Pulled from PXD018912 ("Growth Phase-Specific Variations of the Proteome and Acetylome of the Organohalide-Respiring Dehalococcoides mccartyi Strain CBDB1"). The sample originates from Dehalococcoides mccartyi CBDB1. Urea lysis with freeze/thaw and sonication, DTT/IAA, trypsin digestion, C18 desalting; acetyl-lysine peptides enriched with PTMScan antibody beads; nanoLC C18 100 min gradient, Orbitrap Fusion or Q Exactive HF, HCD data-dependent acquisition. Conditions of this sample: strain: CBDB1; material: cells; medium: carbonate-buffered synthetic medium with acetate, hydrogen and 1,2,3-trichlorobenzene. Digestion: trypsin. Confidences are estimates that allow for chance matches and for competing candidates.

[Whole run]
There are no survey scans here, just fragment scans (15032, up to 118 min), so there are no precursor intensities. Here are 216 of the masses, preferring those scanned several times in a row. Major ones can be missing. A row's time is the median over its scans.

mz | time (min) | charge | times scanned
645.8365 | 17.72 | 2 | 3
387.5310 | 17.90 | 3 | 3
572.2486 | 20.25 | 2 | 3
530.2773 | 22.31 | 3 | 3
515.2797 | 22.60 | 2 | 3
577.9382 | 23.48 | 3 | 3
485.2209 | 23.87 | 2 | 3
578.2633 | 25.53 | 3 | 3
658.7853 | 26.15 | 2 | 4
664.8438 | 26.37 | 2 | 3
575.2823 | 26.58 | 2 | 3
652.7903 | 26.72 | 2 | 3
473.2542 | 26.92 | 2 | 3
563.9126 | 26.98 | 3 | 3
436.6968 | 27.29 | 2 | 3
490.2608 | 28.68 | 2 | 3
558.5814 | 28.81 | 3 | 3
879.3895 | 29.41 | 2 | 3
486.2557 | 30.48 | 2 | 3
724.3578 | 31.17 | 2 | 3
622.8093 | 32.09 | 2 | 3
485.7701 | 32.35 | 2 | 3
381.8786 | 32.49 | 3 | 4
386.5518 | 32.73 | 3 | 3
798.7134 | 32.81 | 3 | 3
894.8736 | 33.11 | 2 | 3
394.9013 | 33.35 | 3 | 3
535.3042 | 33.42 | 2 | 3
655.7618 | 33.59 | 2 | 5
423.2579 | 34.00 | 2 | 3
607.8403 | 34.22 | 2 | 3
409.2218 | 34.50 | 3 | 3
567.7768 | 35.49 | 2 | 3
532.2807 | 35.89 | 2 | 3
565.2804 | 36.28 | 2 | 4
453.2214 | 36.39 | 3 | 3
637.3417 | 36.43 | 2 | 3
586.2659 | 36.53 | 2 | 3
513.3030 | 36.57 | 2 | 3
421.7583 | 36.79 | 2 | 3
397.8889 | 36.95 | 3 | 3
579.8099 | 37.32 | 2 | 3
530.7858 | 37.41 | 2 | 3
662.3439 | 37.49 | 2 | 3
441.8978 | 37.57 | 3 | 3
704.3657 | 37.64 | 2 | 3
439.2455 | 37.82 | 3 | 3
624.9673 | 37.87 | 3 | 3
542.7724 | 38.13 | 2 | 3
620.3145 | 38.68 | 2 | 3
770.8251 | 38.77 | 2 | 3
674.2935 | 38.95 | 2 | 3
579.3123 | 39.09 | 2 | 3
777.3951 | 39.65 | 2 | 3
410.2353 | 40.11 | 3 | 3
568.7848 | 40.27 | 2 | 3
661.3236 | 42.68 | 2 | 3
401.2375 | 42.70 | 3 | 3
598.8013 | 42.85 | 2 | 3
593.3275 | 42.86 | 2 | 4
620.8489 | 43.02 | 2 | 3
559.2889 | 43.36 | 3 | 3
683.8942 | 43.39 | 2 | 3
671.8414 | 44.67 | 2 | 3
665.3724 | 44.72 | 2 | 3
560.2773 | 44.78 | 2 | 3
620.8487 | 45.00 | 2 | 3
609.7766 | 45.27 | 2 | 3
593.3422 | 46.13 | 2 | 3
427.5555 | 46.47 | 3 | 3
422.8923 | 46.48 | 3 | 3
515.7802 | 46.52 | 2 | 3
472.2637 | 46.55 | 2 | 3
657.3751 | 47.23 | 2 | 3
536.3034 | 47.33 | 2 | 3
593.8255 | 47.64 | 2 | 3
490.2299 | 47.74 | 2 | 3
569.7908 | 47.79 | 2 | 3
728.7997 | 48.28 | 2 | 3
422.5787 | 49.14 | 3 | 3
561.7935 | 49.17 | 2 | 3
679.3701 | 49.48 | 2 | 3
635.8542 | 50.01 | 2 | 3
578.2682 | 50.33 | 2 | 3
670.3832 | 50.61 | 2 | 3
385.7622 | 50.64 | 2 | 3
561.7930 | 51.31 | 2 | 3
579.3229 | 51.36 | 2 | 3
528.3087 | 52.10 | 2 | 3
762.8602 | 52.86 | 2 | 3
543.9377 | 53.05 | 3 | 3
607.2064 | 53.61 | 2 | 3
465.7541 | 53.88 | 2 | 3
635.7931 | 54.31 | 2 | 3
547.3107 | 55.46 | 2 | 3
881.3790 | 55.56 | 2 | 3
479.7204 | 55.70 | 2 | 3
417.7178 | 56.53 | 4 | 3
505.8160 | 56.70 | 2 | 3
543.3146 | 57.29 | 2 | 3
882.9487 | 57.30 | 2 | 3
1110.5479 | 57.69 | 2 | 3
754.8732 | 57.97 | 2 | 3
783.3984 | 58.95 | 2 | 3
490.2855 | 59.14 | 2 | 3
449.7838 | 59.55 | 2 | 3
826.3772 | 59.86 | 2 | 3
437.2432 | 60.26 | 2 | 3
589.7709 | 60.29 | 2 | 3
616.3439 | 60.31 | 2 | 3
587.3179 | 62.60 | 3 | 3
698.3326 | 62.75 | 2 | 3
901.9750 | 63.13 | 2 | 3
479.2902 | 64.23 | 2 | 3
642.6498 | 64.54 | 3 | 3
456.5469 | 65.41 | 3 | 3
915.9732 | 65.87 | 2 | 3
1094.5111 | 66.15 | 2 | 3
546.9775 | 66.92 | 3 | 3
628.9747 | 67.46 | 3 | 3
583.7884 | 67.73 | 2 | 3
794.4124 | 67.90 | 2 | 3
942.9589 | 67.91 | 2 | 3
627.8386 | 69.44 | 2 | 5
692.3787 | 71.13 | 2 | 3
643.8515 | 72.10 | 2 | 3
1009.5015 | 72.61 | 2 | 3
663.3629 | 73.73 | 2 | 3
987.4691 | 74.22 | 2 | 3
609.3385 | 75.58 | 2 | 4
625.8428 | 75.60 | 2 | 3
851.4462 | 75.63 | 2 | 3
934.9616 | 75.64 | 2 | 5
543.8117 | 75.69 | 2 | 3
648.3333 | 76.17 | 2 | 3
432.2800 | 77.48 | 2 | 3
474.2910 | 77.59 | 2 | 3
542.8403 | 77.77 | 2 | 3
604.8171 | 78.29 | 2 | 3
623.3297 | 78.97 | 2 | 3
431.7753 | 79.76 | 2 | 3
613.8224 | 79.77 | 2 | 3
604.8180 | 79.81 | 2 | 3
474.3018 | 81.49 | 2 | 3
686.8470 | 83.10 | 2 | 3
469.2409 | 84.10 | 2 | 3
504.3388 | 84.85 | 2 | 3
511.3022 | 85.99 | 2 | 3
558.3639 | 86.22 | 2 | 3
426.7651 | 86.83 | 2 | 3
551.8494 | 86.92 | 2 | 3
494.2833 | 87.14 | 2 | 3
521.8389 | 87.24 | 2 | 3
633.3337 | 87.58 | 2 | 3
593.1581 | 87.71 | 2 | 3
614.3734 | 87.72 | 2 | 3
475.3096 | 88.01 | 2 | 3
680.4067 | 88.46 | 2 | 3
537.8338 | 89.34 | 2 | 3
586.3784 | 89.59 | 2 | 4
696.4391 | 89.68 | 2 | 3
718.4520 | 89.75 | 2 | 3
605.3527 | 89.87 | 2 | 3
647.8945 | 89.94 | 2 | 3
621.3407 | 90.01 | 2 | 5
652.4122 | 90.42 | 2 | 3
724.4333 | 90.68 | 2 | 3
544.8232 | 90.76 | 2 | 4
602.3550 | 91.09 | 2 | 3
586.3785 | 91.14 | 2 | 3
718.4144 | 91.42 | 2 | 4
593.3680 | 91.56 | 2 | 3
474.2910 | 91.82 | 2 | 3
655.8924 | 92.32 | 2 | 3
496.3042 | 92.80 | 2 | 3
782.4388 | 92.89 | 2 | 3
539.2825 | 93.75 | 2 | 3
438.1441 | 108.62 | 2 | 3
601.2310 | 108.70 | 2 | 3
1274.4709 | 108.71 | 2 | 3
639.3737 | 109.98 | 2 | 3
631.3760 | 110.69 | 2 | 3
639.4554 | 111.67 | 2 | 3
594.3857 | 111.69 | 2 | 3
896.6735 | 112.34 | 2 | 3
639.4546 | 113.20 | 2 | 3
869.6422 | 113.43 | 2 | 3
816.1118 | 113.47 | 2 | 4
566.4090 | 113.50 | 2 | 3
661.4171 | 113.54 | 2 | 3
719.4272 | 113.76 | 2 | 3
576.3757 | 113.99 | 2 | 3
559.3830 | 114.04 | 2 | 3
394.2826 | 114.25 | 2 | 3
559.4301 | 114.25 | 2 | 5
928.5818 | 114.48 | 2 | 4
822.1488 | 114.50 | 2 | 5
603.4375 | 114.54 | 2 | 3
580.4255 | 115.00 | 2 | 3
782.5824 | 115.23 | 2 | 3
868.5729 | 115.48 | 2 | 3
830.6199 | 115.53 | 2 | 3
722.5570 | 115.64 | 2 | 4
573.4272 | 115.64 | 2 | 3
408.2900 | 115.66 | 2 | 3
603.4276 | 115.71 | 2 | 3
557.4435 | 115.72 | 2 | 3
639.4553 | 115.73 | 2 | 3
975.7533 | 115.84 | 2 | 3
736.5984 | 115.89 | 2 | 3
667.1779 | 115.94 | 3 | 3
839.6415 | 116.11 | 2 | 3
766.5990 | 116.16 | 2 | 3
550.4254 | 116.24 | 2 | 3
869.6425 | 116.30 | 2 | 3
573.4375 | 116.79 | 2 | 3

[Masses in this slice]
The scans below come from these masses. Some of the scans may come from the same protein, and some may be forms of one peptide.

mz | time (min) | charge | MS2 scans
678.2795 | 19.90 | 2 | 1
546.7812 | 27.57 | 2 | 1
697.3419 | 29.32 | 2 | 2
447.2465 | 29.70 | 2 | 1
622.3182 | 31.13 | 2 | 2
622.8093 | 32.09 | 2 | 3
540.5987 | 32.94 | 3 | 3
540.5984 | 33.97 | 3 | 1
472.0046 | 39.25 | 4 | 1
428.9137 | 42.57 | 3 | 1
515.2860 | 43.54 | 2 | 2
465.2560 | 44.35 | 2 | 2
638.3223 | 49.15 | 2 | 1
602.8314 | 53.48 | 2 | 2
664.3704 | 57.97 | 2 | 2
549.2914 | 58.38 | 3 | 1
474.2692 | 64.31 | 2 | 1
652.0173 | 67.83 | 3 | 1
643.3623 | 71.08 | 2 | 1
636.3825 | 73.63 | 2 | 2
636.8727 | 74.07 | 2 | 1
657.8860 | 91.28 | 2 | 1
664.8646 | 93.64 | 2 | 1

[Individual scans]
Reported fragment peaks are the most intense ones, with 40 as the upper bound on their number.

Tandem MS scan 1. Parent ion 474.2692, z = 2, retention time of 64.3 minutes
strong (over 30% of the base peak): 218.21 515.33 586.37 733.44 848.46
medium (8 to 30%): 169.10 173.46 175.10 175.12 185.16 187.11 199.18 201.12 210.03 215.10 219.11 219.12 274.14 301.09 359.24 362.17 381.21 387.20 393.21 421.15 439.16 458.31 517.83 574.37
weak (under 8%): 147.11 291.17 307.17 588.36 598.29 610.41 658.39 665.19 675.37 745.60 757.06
Peak identities:
mz,ion
175.12,y1
187.11,a2
215.10,b2
219.11,int(FA)
359.24,y3
362.17,b3
458.31,y4
515.33,y5
586.37,y6
733.44,y7
848.46,y8
Best match: VDFAGVLAR (prob. 99%)
Source protein: Formate--tetrahydrofolate ligase (fhs, Q3ZX40)

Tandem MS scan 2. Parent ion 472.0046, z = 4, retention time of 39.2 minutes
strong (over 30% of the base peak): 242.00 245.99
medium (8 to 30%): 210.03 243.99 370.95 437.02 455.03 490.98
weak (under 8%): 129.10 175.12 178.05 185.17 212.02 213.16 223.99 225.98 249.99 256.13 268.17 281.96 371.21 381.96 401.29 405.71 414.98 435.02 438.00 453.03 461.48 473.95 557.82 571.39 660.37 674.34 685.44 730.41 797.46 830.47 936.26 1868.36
Peak identities: nothing assigned
Best match: unidentified

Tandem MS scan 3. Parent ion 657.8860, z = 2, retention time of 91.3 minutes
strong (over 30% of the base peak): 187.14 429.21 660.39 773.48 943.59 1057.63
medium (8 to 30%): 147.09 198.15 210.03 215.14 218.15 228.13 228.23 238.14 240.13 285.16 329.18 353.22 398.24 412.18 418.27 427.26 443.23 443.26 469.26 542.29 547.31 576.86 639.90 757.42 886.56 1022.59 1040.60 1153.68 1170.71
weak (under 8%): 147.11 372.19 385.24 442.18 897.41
Peak identities:
mz,ion
147.11,y1
218.15,y2
228.13,int(IN)
240.13,b2-H2O
285.16,int(ING)
372.19,b3
398.24,int(INGL)
412.18,b4-NH3
418.27,y4
429.21,b4
542.29,b5
547.31,y5
576.86,y11-H2O++
660.39,y6
773.48,y7
886.56,y8
943.59,y9
1040.60,y10-NH3
1057.63,y10
1153.68,y11-NH3
1170.71,y11
Best match: [+43.0058]-TINGLIIETVAK (prob. 90%)
Source protein: Elongation factor Ts (tsf, A0A916NYI1)

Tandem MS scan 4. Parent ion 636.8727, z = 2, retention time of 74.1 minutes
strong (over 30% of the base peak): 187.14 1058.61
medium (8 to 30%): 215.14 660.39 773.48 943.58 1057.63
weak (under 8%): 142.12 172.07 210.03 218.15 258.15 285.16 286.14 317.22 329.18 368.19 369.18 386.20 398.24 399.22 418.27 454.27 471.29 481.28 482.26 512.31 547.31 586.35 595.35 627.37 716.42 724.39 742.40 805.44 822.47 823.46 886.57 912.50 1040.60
Against scan 3, this peptide measures about 42.03 Da lighter. Recurring here: scan 3's y2, y4, y5, y6, y7, y8 and y9.
Peak identities:
mz,ion
187.14,a2
215.14,b2
218.15,y2
286.14,int(IN[+0.9840]G)
317.22,y3
369.18,b4-H2O
399.22,int(IN[+0.9840]GL)
418.27,y4
482.26,b5-H2O
547.31,y5
586.35,y11++
595.35,b6-H2O
660.39,y6
773.48,y7
886.57,y8
943.58,y9
1040.60,y10-H2O
1058.61,y10
Best match: TIN[+0.9840]GLIIETVAK (prob. 70%); else TINGLIIETVAK at M+1 (prob. 25%)
Source protein: Elongation factor Ts (tsf, A0A916NYI1)

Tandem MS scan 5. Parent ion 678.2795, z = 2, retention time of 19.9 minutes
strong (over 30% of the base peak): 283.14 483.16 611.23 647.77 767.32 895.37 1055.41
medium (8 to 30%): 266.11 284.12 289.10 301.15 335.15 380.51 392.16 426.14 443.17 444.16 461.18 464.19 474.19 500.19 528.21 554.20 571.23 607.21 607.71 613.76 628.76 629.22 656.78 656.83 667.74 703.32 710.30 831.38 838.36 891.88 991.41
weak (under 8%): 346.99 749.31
Peak identities:
mz,ion
283.14,b2-H2O
284.12,b2-NH3
289.10,int(C[+57.0215]GA)
301.15,b2
335.15,y2
443.17,b3-H2O
444.16,b3-NH3
461.18,b3
464.19,y3
500.19,b4-H2O
528.21,y9++
571.23,b5-H2O
611.23,y4
613.76,y10++
703.32,y6-CH4SO
710.30,y5
749.31,y6-H2O
767.32,y6
831.38,y8-CH4SO
838.36,y7
895.37,y8
991.41,y9-CH4SO
1055.41,y9
Best match: EK[+43.0058]C[+57.0215]GAGVM[+15.9949]EC[+57.0215]R (prob. 80%); else [+43.0058]-EKC[+57.0215]GAGVM[+15.9949]EC[+57.0215]R (prob. 10%)
Source protein: Elongation factor Ts (tsf, A0A916NYI1)

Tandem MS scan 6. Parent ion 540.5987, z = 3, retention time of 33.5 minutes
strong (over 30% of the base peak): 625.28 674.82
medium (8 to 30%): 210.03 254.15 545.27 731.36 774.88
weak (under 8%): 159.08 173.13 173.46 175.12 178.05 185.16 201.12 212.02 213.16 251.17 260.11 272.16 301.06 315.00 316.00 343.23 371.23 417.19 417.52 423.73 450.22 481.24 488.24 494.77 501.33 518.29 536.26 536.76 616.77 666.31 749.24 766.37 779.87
Peak identities:
mz,ion
159.08,b2
173.13,int(SI-CO)
175.12,y1
185.16,int(IV-CO)
201.12,int(SI)
213.16,int(IV)
251.17,y4++
254.15,b3-H2O
260.11,int(VC[+57.0215])
272.16,b3
343.23,a4
371.23,b4
423.73,y7++
450.22,y11+++
481.24,y8++
501.33,y4
536.26,y9-H2O++
536.76,y9-NH3++
545.27,y9++
616.77,y10-NH3++
625.28,y10++
666.31,y11-NH3++
674.82,y11++
731.36,y12++
774.88,y13++
Best match: ASIVC[+57.0215]QDETDRGIR (prob. 99%)
Source protein: 3-dehydroquinate synthase (aroB, Q3ZZN1)

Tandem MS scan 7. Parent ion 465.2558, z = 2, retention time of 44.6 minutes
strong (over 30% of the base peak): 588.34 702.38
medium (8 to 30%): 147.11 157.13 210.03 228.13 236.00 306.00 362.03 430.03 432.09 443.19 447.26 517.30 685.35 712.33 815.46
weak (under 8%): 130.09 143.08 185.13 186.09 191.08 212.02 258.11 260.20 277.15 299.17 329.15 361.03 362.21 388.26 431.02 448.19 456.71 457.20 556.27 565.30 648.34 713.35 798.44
Peak identities:
mz,ion
130.09,y1-NH3
147.11,y1
186.09,int(NA)
228.13,b2
258.11,int(EQ)
260.20,y2
299.17,int(INA)
329.15,int(AEQ)
388.26,y3
443.19,int(NAEQ)
517.30,y4
588.34,y5
685.35,y6-NH3
702.38,y6
798.44,y7-NH3
815.46,y7
Best match: [+43.0058]-AINAEQIK (prob. 80%)
Source protein: Elongation factor Ts (tsf, A0A916NYI1), if the peptide is right

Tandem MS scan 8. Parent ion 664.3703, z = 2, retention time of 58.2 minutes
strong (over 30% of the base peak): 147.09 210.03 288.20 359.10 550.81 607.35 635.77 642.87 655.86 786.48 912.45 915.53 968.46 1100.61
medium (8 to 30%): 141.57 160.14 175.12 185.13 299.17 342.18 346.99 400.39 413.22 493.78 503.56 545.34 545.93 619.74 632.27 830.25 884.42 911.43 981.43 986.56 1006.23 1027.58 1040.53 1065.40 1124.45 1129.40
Peak identities:
mz,ion
175.12,y1
288.20,y2
299.17,int(INA)
342.18,b3
413.22,b4
493.78,y8++
545.34,y4
550.81,y9++
607.35,y10++
655.86,p-NH3++
786.48,y6
915.53,y7
986.56,y8
1040.53,b9
1100.61,y9
Best match: [+43.0058]-AINAEQIKELR (prob. 85%)
Source protein: Elongation factor Ts (tsf, A0A916NYI1)

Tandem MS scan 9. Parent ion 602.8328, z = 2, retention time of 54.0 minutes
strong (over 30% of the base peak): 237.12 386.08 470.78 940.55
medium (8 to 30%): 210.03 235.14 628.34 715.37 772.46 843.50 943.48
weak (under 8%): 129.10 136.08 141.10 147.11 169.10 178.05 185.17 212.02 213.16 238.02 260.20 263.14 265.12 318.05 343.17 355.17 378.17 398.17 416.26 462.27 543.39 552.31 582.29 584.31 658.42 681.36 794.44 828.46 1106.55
Peak identities:
mz,ion
129.10,y1-H2O
136.08,imm(Y)
141.10,int(PA-CO)
147.11,y1
169.10,int(PA)
185.17,int(VI-CO)
213.16,int(VI)
237.12,a2
260.20,y2
265.12,b2
398.17,int(PAND)
462.27,y9-NH3++
470.78,y9++
543.39,y5
552.31,y10++
582.29,int(PANDLA)
658.42,y6
772.46,y7
843.50,y8
940.55,y9
Best match: TYPANDLAVIK (prob. 99%)
Source protein: Serine protease, DegP (cbdbA1009, A0A916KMM0)

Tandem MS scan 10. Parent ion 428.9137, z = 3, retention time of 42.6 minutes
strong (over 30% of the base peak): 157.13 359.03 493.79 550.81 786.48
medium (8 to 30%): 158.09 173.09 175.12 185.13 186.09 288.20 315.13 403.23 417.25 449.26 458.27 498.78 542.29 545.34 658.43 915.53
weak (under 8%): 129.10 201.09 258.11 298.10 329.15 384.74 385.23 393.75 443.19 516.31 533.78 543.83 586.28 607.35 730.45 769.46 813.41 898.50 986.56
Compared with scan 8, this peptide measures about 43.01 Da lighter. Recurring here: that scan's y2, y4, y6, y7, y8, y8++, y9++ and y10++.
Peak identities:
mz,ion
157.13,a2
158.09,y1-NH3
173.09,int(AE-CO)
175.12,y1
185.13,b2
186.09,int(NA)
201.09,int(AE)
258.11,int(EQ)
288.20,y2
315.13,int(NAE)
329.15,int(AEQ)
384.74,y6-H2O++
385.23,y6-NH3++
393.75,y6++
417.25,y3
443.19,int(NAEQ)
449.26,y7-H2O++
458.27,y7++
493.79,y8++
542.29,y9-NH3++
545.34,y4
550.81,y9++
607.35,y10++
658.43,y5
769.46,y6-NH3
786.48,y6
898.50,y7-NH3
915.53,y7
986.56,y8
Best match: AINAEQIKELR (prob. 99%)
Source protein: Elongation factor Ts (tsf, A0A916NYI1)

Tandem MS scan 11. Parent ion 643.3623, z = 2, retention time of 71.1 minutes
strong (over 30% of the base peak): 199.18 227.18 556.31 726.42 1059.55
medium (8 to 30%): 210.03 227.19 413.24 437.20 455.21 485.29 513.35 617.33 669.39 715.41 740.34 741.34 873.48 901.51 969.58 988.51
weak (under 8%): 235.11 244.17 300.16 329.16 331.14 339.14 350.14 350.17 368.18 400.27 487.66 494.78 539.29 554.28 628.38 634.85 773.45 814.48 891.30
Peak identities:
mz,ion
199.18,a2
227.18,b2
244.17,y2
300.16,int(IAD)
413.24,b4
539.29,y5-NH3
556.31,y5
617.33,b6
634.85,p-NH3++
669.39,y6
726.42,y7
873.48,y8
988.51,y9
1059.55,y10
Best match: LIADFGLPTNPK (prob. 99%)
Source protein: 3-dehydroquinate synthase (aroB, Q3ZZN1)

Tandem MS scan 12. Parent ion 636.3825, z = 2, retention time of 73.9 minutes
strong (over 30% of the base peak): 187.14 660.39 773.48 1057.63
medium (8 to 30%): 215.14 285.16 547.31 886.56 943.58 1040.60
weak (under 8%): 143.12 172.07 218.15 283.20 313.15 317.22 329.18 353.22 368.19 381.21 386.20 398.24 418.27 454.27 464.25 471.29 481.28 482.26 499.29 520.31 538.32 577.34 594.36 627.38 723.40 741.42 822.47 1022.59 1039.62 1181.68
Compared with scan 3, this peptide measures about 43.01 Da lighter. The peaks in common include scan 3's y2, y4, y5, y6, y7, y8, y9 and y10. Moved by the same mass: that scan's b3 to 329.18, b4 to 386.20, b5 to 499.29.
Peak identities:
mz,ion
172.07,int(NG)
187.14,a2
215.14,b2
218.15,y2
285.16,int(ING)
317.22,y3
329.18,b3
368.19,b4-H2O
386.20,b4
398.24,int(INGL)
418.27,y4
471.29,a5
481.28,b5-H2O
482.26,b5-NH3
499.29,b5
520.31,y10-H2O++
547.31,y5
577.34,y11-NH3++
594.36,b6-H2O
627.38,p-H2O++
660.39,y6
773.48,y7
886.56,y8
943.58,y9
1039.62,y10-H2O
1040.60,y10-NH3
1057.63,y10
Best match: TINGLIIETVAK (prob. 99%)
Source protein: Elongation factor Ts (tsf, A0A916NYI1)

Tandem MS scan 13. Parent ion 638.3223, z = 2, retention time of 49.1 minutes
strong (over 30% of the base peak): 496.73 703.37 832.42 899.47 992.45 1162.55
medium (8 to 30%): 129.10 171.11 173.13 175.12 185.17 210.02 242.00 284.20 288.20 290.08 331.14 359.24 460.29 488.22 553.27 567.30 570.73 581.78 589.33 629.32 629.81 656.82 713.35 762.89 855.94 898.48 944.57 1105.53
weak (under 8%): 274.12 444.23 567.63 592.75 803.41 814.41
Peak identities:
mz,ion
171.11,b2
175.12,y1
274.12,int(LC[+57.0215])
284.20,b3
288.20,y2
290.08,int(C[+57.0215]E)
331.14,int(GLC[+57.0215])
359.24,y3
444.23,b4
460.29,y4
488.22,y8-NH3++
496.73,y8++
553.27,y9++
581.78,y10++
589.33,y5
629.32,p-H2O++
629.81,p-NH3++
703.37,y6
814.41,y7-H2O
832.42,y7
992.45,y8
1105.53,y9
1162.55,y10
Best match: LGLC[+57.0215]ENETALR (prob. 99%)
Source protein: 3-dehydroquinate synthase (aroB, Q3ZZN1)

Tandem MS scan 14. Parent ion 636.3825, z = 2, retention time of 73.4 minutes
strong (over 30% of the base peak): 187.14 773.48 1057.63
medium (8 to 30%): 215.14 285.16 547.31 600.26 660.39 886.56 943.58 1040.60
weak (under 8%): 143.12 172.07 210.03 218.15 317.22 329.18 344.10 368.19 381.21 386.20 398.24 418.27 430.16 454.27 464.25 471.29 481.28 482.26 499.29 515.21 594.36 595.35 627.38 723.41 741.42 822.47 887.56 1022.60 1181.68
Same precursor as scan 12. Shared peaks include scan 12's y3, y4, y5, y6, y7, y8, y9 and y10.
Peak identities:
mz,ion
172.07,int(NG)
187.14,a2
215.14,b2
218.15,y2
285.16,int(ING)
317.22,y3
329.18,b3
368.19,b4-H2O
386.20,b4
398.24,int(INGL)
418.27,y4
471.29,a5
481.28,b5-H2O
482.26,b5-NH3
499.29,b5
547.31,y5
594.36,b6-H2O
595.35,b6-NH3
627.38,p-H2O++
660.39,y6
773.48,y7
886.56,y8
943.58,y9
1040.60,y10-NH3
1057.63,y10
Best match: TINGLIIETVAK (prob. 99%)
Source protein: Elongation factor Ts (tsf, A0A916NYI1)

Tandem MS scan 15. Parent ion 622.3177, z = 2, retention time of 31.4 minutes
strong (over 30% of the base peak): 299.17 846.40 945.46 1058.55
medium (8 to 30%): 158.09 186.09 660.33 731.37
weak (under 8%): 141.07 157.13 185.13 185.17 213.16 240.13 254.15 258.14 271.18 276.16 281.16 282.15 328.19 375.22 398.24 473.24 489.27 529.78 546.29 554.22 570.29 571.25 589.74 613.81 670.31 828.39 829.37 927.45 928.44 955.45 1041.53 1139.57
Peak identities:
mz,ion
157.13,int(AL-CO)
158.09,a2
185.13,int(AL)
185.17,int(LV-CO)
186.09,b2
213.16,int(LV)
258.14,y2-H2O
271.18,a3
276.16,y2
281.16,b3-H2O
282.15,b3-NH3
299.17,b3
328.19,int(LVD)
375.22,y3
398.24,b4
473.24,y9++
489.27,y4
529.78,y10++
546.29,y5
613.81,p-NH3++
660.33,y6
731.37,y7
828.39,y8-H2O
829.37,y8-NH3
846.40,y8
927.45,y9-H2O
928.44,y9-NH3
945.46,y9
1041.53,y10-NH3
1058.55,y10
Best match: NALVDANGNVEK (prob. 99%)
Source protein: Elongation factor Ts (tsf, A0A916NYI1)

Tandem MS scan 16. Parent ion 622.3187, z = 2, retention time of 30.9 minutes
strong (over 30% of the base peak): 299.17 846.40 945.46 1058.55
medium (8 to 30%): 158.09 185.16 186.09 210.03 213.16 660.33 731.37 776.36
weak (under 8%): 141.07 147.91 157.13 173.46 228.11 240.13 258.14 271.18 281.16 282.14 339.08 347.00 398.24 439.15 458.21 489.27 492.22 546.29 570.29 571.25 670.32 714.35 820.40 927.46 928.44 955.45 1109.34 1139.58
The same precursor as scan 15. The peaks in common include that scan's b4, y4, y5, y6, y7, y8, y9 and y10.
Peak identities:
mz,ion
158.09,a2
185.16,int(LV-CO)
186.09,b2
213.16,int(LV)
258.14,y2-H2O
271.18,a3
281.16,b3-H2O
282.14,b3-NH3
299.17,b3
398.24,b4
489.27,y4
546.29,y5
660.33,y6
714.35,y7-NH3
731.37,y7
846.40,y8
927.46,y9-H2O
928.44,y9-NH3
945.46,y9
1058.55,y10
Best match: NALVDANGNVEK (prob. 99%)
Source protein: Elongation factor Ts (tsf, A0A916NYI1)

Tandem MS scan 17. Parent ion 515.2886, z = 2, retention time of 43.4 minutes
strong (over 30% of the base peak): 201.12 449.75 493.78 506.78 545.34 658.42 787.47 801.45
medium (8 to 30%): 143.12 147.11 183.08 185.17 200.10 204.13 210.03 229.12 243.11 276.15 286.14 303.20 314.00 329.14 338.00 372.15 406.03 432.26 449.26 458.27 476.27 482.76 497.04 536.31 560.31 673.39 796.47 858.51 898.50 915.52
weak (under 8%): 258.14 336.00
Peak identities:
mz,ion
147.11,y1
243.11,b2
258.14,y2-H2O
276.15,y2
372.15,b3
432.26,y3
449.26,y7-H2O++
449.75,y7-NH3++
458.27,y7++
506.78,p-NH3++
545.34,y4
658.42,y5
787.47,y6
898.50,y7-NH3
915.52,y7
Best match: [+43.0058]-AQEILREK (prob. 90%)
Source protein: Elongation factor Ts (tsf, A0A916NYI1)

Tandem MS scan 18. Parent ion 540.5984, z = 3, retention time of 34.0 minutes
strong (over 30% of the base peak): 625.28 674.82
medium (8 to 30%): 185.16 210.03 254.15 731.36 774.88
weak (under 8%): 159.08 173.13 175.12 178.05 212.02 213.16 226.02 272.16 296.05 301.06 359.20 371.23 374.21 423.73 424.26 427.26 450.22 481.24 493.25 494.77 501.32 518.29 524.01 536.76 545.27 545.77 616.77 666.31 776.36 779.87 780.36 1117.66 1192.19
The same precursor as scan 6. The peaks in common include scan 6's y7++, y8++, y9++, y10++, y11++, y11+++, y12++ and y13++.
Peak identities:
mz,ion
159.08,b2
175.12,y1
185.16,int(IV-CO)
213.16,int(IV)
254.15,b3-H2O
272.16,b3
359.20,y6++
371.23,b4
423.73,y7++
450.22,y11+++
481.24,y8++
501.32,y4
536.76,y9-NH3++
545.27,y9++
545.77,y9++ isotope
616.77,y10-NH3++
625.28,y10++
666.31,y11-NH3++
674.82,y11++
731.36,y12++
774.88,y13++
Best match: ASIVC[+57.0215]QDETDRGIR (prob. 99%)
Source protein: 3-dehydroquinate synthase (aroB, Q3ZZN1)

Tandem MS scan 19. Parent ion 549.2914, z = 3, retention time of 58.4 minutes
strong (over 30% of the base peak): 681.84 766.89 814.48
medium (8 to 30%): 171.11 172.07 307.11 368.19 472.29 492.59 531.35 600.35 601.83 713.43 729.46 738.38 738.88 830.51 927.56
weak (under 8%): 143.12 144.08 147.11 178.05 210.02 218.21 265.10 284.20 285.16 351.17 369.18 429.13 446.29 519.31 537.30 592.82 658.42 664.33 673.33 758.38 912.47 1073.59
Against scan 13, this peptide measures about 370.22 Da heavier. Recurring here: that scan's b2 and b3. Moved by the same mass, divided by the ion's charge: scan 13's y2 to 658.42 (y5 here), y3 to 729.46 (y6 here), y4 to 830.51 (y7 here), y6 to 1073.59 (y9 here), y8++ to 681.84 (y11++ here).
Peak identities:
mz,ion
143.12,a2
147.11,y1
171.11,b2
284.20,b3
492.59,y12+++
537.30,y9++
592.82,y10-H2O++
601.83,y10++
658.42,y5
681.84,y11++
729.46,y6
738.38,y12++
738.88,y12++ isotope
758.38,y13-NH3++
766.89,y13++
830.51,y7
1073.59,y9
Best match: LGLC[+57.0215]ENETALRLEK (prob. 99%)
Source protein: 3-dehydroquinate synthase (aroB, Q3ZZN1)

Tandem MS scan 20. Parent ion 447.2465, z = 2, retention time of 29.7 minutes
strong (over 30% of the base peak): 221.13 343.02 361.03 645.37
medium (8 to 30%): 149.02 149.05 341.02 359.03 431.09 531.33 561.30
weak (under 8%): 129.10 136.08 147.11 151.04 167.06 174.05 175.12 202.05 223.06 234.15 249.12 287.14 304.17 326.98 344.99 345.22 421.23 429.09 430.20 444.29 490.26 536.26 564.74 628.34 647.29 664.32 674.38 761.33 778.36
Peak identities:
mz,ion
175.12,y1
221.13,a2
249.12,b2
345.22,y3
444.29,y4
531.33,y5
628.34,y6-NH3
645.37,y6
Best match: TFNSVAVR (prob. 90%)
Source protein: Serine protease, DegP (cbdbA1009, A0A916KMM0)

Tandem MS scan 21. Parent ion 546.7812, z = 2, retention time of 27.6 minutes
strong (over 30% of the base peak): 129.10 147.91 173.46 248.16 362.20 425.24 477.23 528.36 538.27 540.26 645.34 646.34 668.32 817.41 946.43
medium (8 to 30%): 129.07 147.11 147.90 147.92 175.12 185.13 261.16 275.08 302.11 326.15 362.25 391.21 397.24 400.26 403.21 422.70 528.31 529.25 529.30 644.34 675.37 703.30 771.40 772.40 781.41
Peak identities:
mz,ion
175.12,y1
326.15,y5-NH3++
391.21,y6++
397.24,a4
403.21,y3
425.24,b4
538.27,p-NH3++
540.26,y4
668.32,y5
781.41,y6
Best match: [-17.0265]-QSLIQHNNR (prob. 80%)
Source protein: Anthranilate synthase component II (trpG, A0A916NVX3), if the peptide is right

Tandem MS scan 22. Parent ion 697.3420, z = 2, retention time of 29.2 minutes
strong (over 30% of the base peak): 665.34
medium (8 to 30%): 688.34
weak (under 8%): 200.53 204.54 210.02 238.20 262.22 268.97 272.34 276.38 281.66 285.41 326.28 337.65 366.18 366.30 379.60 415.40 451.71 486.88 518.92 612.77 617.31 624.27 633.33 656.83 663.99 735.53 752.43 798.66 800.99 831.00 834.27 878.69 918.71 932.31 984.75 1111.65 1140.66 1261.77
Peak identities: nothing assigned
Best match: no confident match

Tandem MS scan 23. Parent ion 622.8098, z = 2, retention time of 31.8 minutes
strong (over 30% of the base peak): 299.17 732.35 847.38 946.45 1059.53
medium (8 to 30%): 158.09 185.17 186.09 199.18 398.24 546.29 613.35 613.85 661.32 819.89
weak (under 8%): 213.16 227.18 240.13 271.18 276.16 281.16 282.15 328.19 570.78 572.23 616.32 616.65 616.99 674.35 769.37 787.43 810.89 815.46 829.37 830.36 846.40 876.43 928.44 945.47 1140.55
Against scan 16, this peptide measures about 0.98 Da heavier. The peaks in common include that scan's b2, b3, b4 and y5. Shifted by that mass: that scan's y6 to 661.32, y7 to 732.35, y8 to 847.38, y9 to 946.45, y10 to 1059.53.
Peak identities:
mz,ion
158.09,a2
185.17,int(LV-CO)
186.09,b2
213.16,int(LV)
271.18,a3
276.16,y2
281.16,b3-H2O
282.15,b3-NH3
299.17,b3
328.19,int(LVD)
398.24,b4
546.29,y5
661.32,y6
732.35,y7
829.37,y8-H2O
830.36,y8-NH3
847.38,y8
928.44,y9-H2O
946.45,y9
1059.53,y10
Best match: NALVDAN[+0.9840]GNVEK (prob. 99%)
Source protein: Elongation factor Ts (tsf, A0A916NYI1)

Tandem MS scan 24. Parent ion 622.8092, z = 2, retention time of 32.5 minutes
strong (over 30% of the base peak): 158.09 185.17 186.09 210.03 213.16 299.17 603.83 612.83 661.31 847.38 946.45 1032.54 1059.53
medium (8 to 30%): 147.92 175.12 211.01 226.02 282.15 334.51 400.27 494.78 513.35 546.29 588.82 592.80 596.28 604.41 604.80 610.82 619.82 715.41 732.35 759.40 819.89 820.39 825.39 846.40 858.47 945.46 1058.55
The same precursor as scan 23. The peaks in common include scan 23's b2, b3, y5, y6, y7, y8, y9 and y10.
Peak identities:
mz,ion
158.09,a2
185.17,int(LV-CO)
186.09,b2
213.16,int(LV)
282.15,b3-NH3
299.17,b3
546.29,y5
661.31,y6
732.35,y7
847.38,y8
946.45,y9
1059.53,y10
Best match: NALVDAN[+0.9840]GNVEK (prob. 98%)
Source protein: Elongation factor Ts (tsf, A0A916NYI1)

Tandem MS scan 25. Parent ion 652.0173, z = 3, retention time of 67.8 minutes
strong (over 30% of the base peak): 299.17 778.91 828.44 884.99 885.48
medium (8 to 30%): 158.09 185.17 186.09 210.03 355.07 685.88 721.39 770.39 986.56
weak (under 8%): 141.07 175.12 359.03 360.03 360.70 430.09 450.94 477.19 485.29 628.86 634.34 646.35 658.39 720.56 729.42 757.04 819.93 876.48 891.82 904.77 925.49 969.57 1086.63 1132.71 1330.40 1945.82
Relative to scan 15, the neutral mass is about 710.41 Da heavier. Recurring here: that scan's b2 and b3. Shifted by that mass, divided by the ion's charge: that scan's y2 to 986.56 (y8 here), y9++ to 828.44 (y15++ here), y10++ to 884.99 (y16++ here).
Peak identities:
mz,ion
158.09,a2
175.12,y1
186.09,b2
299.17,b3
628.86,y11++
646.35,p-NH3+++
658.39,y5
685.88,y12++
721.39,y13++
729.42,y6
770.39,y14-NH3++
778.91,y14++
819.93,y15-NH3++
828.44,y15++
876.48,y16-NH3++
884.99,y16++
885.48,y16++ isotope
986.56,y8
Best match: NALVDANGNVEKAQEILR (prob. 99%)
Source protein: Elongation factor Ts (tsf, A0A916NYI1)

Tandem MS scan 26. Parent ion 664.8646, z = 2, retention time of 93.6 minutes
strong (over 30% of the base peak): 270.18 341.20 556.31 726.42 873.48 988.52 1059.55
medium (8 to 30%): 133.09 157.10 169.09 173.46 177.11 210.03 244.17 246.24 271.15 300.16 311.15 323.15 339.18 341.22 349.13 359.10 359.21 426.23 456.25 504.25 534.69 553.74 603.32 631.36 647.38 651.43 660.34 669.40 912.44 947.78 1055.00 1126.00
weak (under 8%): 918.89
Against scan 11, this peptide measures about 43.00 Da heavier. Shared peaks include that scan's y2, y5, y6, y7, y8, y9 and y10. Shifted by that mass: scan 11's b2 to 270.18, b4 to 456.25, b6 to 660.34.
Peak identities:
mz,ion
157.10,b1
244.17,y2
270.18,b2
300.16,int(IAD)
341.22,b3
426.23,int(LPTN)
456.25,b4
556.31,y5
603.32,b5
660.34,b6
669.40,y6
726.42,y7
873.48,y8
988.52,y9
1059.55,y10
Best match: [+43.0058]-LIADFGLPTNPK (prob. 90%)
Source protein: 3-dehydroquinate synthase (aroB, Q3ZZN1)

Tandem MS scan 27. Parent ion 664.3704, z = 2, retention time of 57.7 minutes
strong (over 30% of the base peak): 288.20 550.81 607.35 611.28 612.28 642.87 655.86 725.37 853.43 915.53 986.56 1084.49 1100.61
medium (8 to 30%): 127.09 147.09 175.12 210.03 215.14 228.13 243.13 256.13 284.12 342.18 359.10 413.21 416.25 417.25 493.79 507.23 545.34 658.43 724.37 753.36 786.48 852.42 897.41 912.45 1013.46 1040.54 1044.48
The same precursor as scan 8. The peaks in common include scan 8's y4, y6, y7, y8, y8++, y9, y9++ and y10++.
Peak identities:
mz,ion
175.12,y1
215.14,int(EL-CO)
228.13,b2
243.13,int(EL)
288.20,y2
342.18,b3
413.21,b4
417.25,y3
493.79,y8++
545.34,y4
550.81,y9++
607.35,y10++
655.86,p-NH3++
658.43,y5
786.48,y6
915.53,y7
986.56,y8
1040.54,b9
1100.61,y9
Best match: [+43.0058]-AINAEQIKELR (prob. 85%)
Source protein: Elongation factor Ts (tsf, A0A916NYI1)

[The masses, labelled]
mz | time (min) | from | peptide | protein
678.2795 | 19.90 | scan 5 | EK[+43.0058]C[+57.0215]GAGVM[+15.9949]EC[+57.0215]R (site uncertain) | tsf
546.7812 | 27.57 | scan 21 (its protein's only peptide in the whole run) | [-17.0265]-QSLIQHNNR (uncertain) | trpG, if the peptide is right (rests on one peptide)
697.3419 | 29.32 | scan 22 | no label | -
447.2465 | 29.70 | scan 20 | TFNSVAVR | Serine protease, DegP (A0A916KMM0)
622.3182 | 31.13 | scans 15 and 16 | NALVDANGNVEK | tsf
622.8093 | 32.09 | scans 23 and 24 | NALVDAN[+0.9840]GNVEK | tsf
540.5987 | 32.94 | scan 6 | ASIVC[+57.0215]QDETDRGIR | aroB
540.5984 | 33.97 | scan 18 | ASIVC[+57.0215]QDETDRGIR | aroB
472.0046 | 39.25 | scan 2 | no label | -
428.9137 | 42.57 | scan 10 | AINAEQIKELR | tsf
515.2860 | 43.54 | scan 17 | [+43.0058]-AQEILREK | tsf
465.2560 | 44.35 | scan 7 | [+43.0058]-AINAEQIK (uncertain) | tsf, if the peptide is right
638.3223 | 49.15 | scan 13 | LGLC[+57.0215]ENETALR | aroB
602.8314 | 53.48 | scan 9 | TYPANDLAVIK | Serine protease, DegP (A0A916KMM0)
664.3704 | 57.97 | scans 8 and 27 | [+43.0058]-AINAEQIKELR | tsf
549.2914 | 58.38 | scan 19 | LGLC[+57.0215]ENETALRLEK | aroB
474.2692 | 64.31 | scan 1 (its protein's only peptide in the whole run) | VDFAGVLAR | fhs (rests on one peptide)
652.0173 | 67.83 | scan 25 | NALVDANGNVEKAQEILR | tsf
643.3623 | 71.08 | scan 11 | LIADFGLPTNPK | aroB
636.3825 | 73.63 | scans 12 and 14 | TINGLIIETVAK | tsf
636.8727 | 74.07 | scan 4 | TIN[+0.9840]GLIIETVAK (uncertain) | tsf
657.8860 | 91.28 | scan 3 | [+43.0058]-TINGLIIETVAK | tsf
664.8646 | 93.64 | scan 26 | [+43.0058]-LIADFGLPTNPK | aroB

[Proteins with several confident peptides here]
- Scans 3, 4, 5, 8, 10, 12, 14, 15, 16, 17, 23, 24, 25 and 27: 6 peptides of Elongation factor Ts (tsf, A0A916NYI1). These scans cover residues 2-43 and 139-150 of its 167 residues. Scan 7 may belong here too.
- Scans 6, 11, 13, 18, 19 and 26: 4 peptides of 3-dehydroquinate synthase (aroB, Q3ZZN1). These scans cover residues 228-241 and 282-307 of its 359 residues.
- Scans 9 and 20: 2 peptides of Serine protease, DegP (cbdbA1009, A0A916KMM0). These scans cover residues 133-151 of its 271 residues.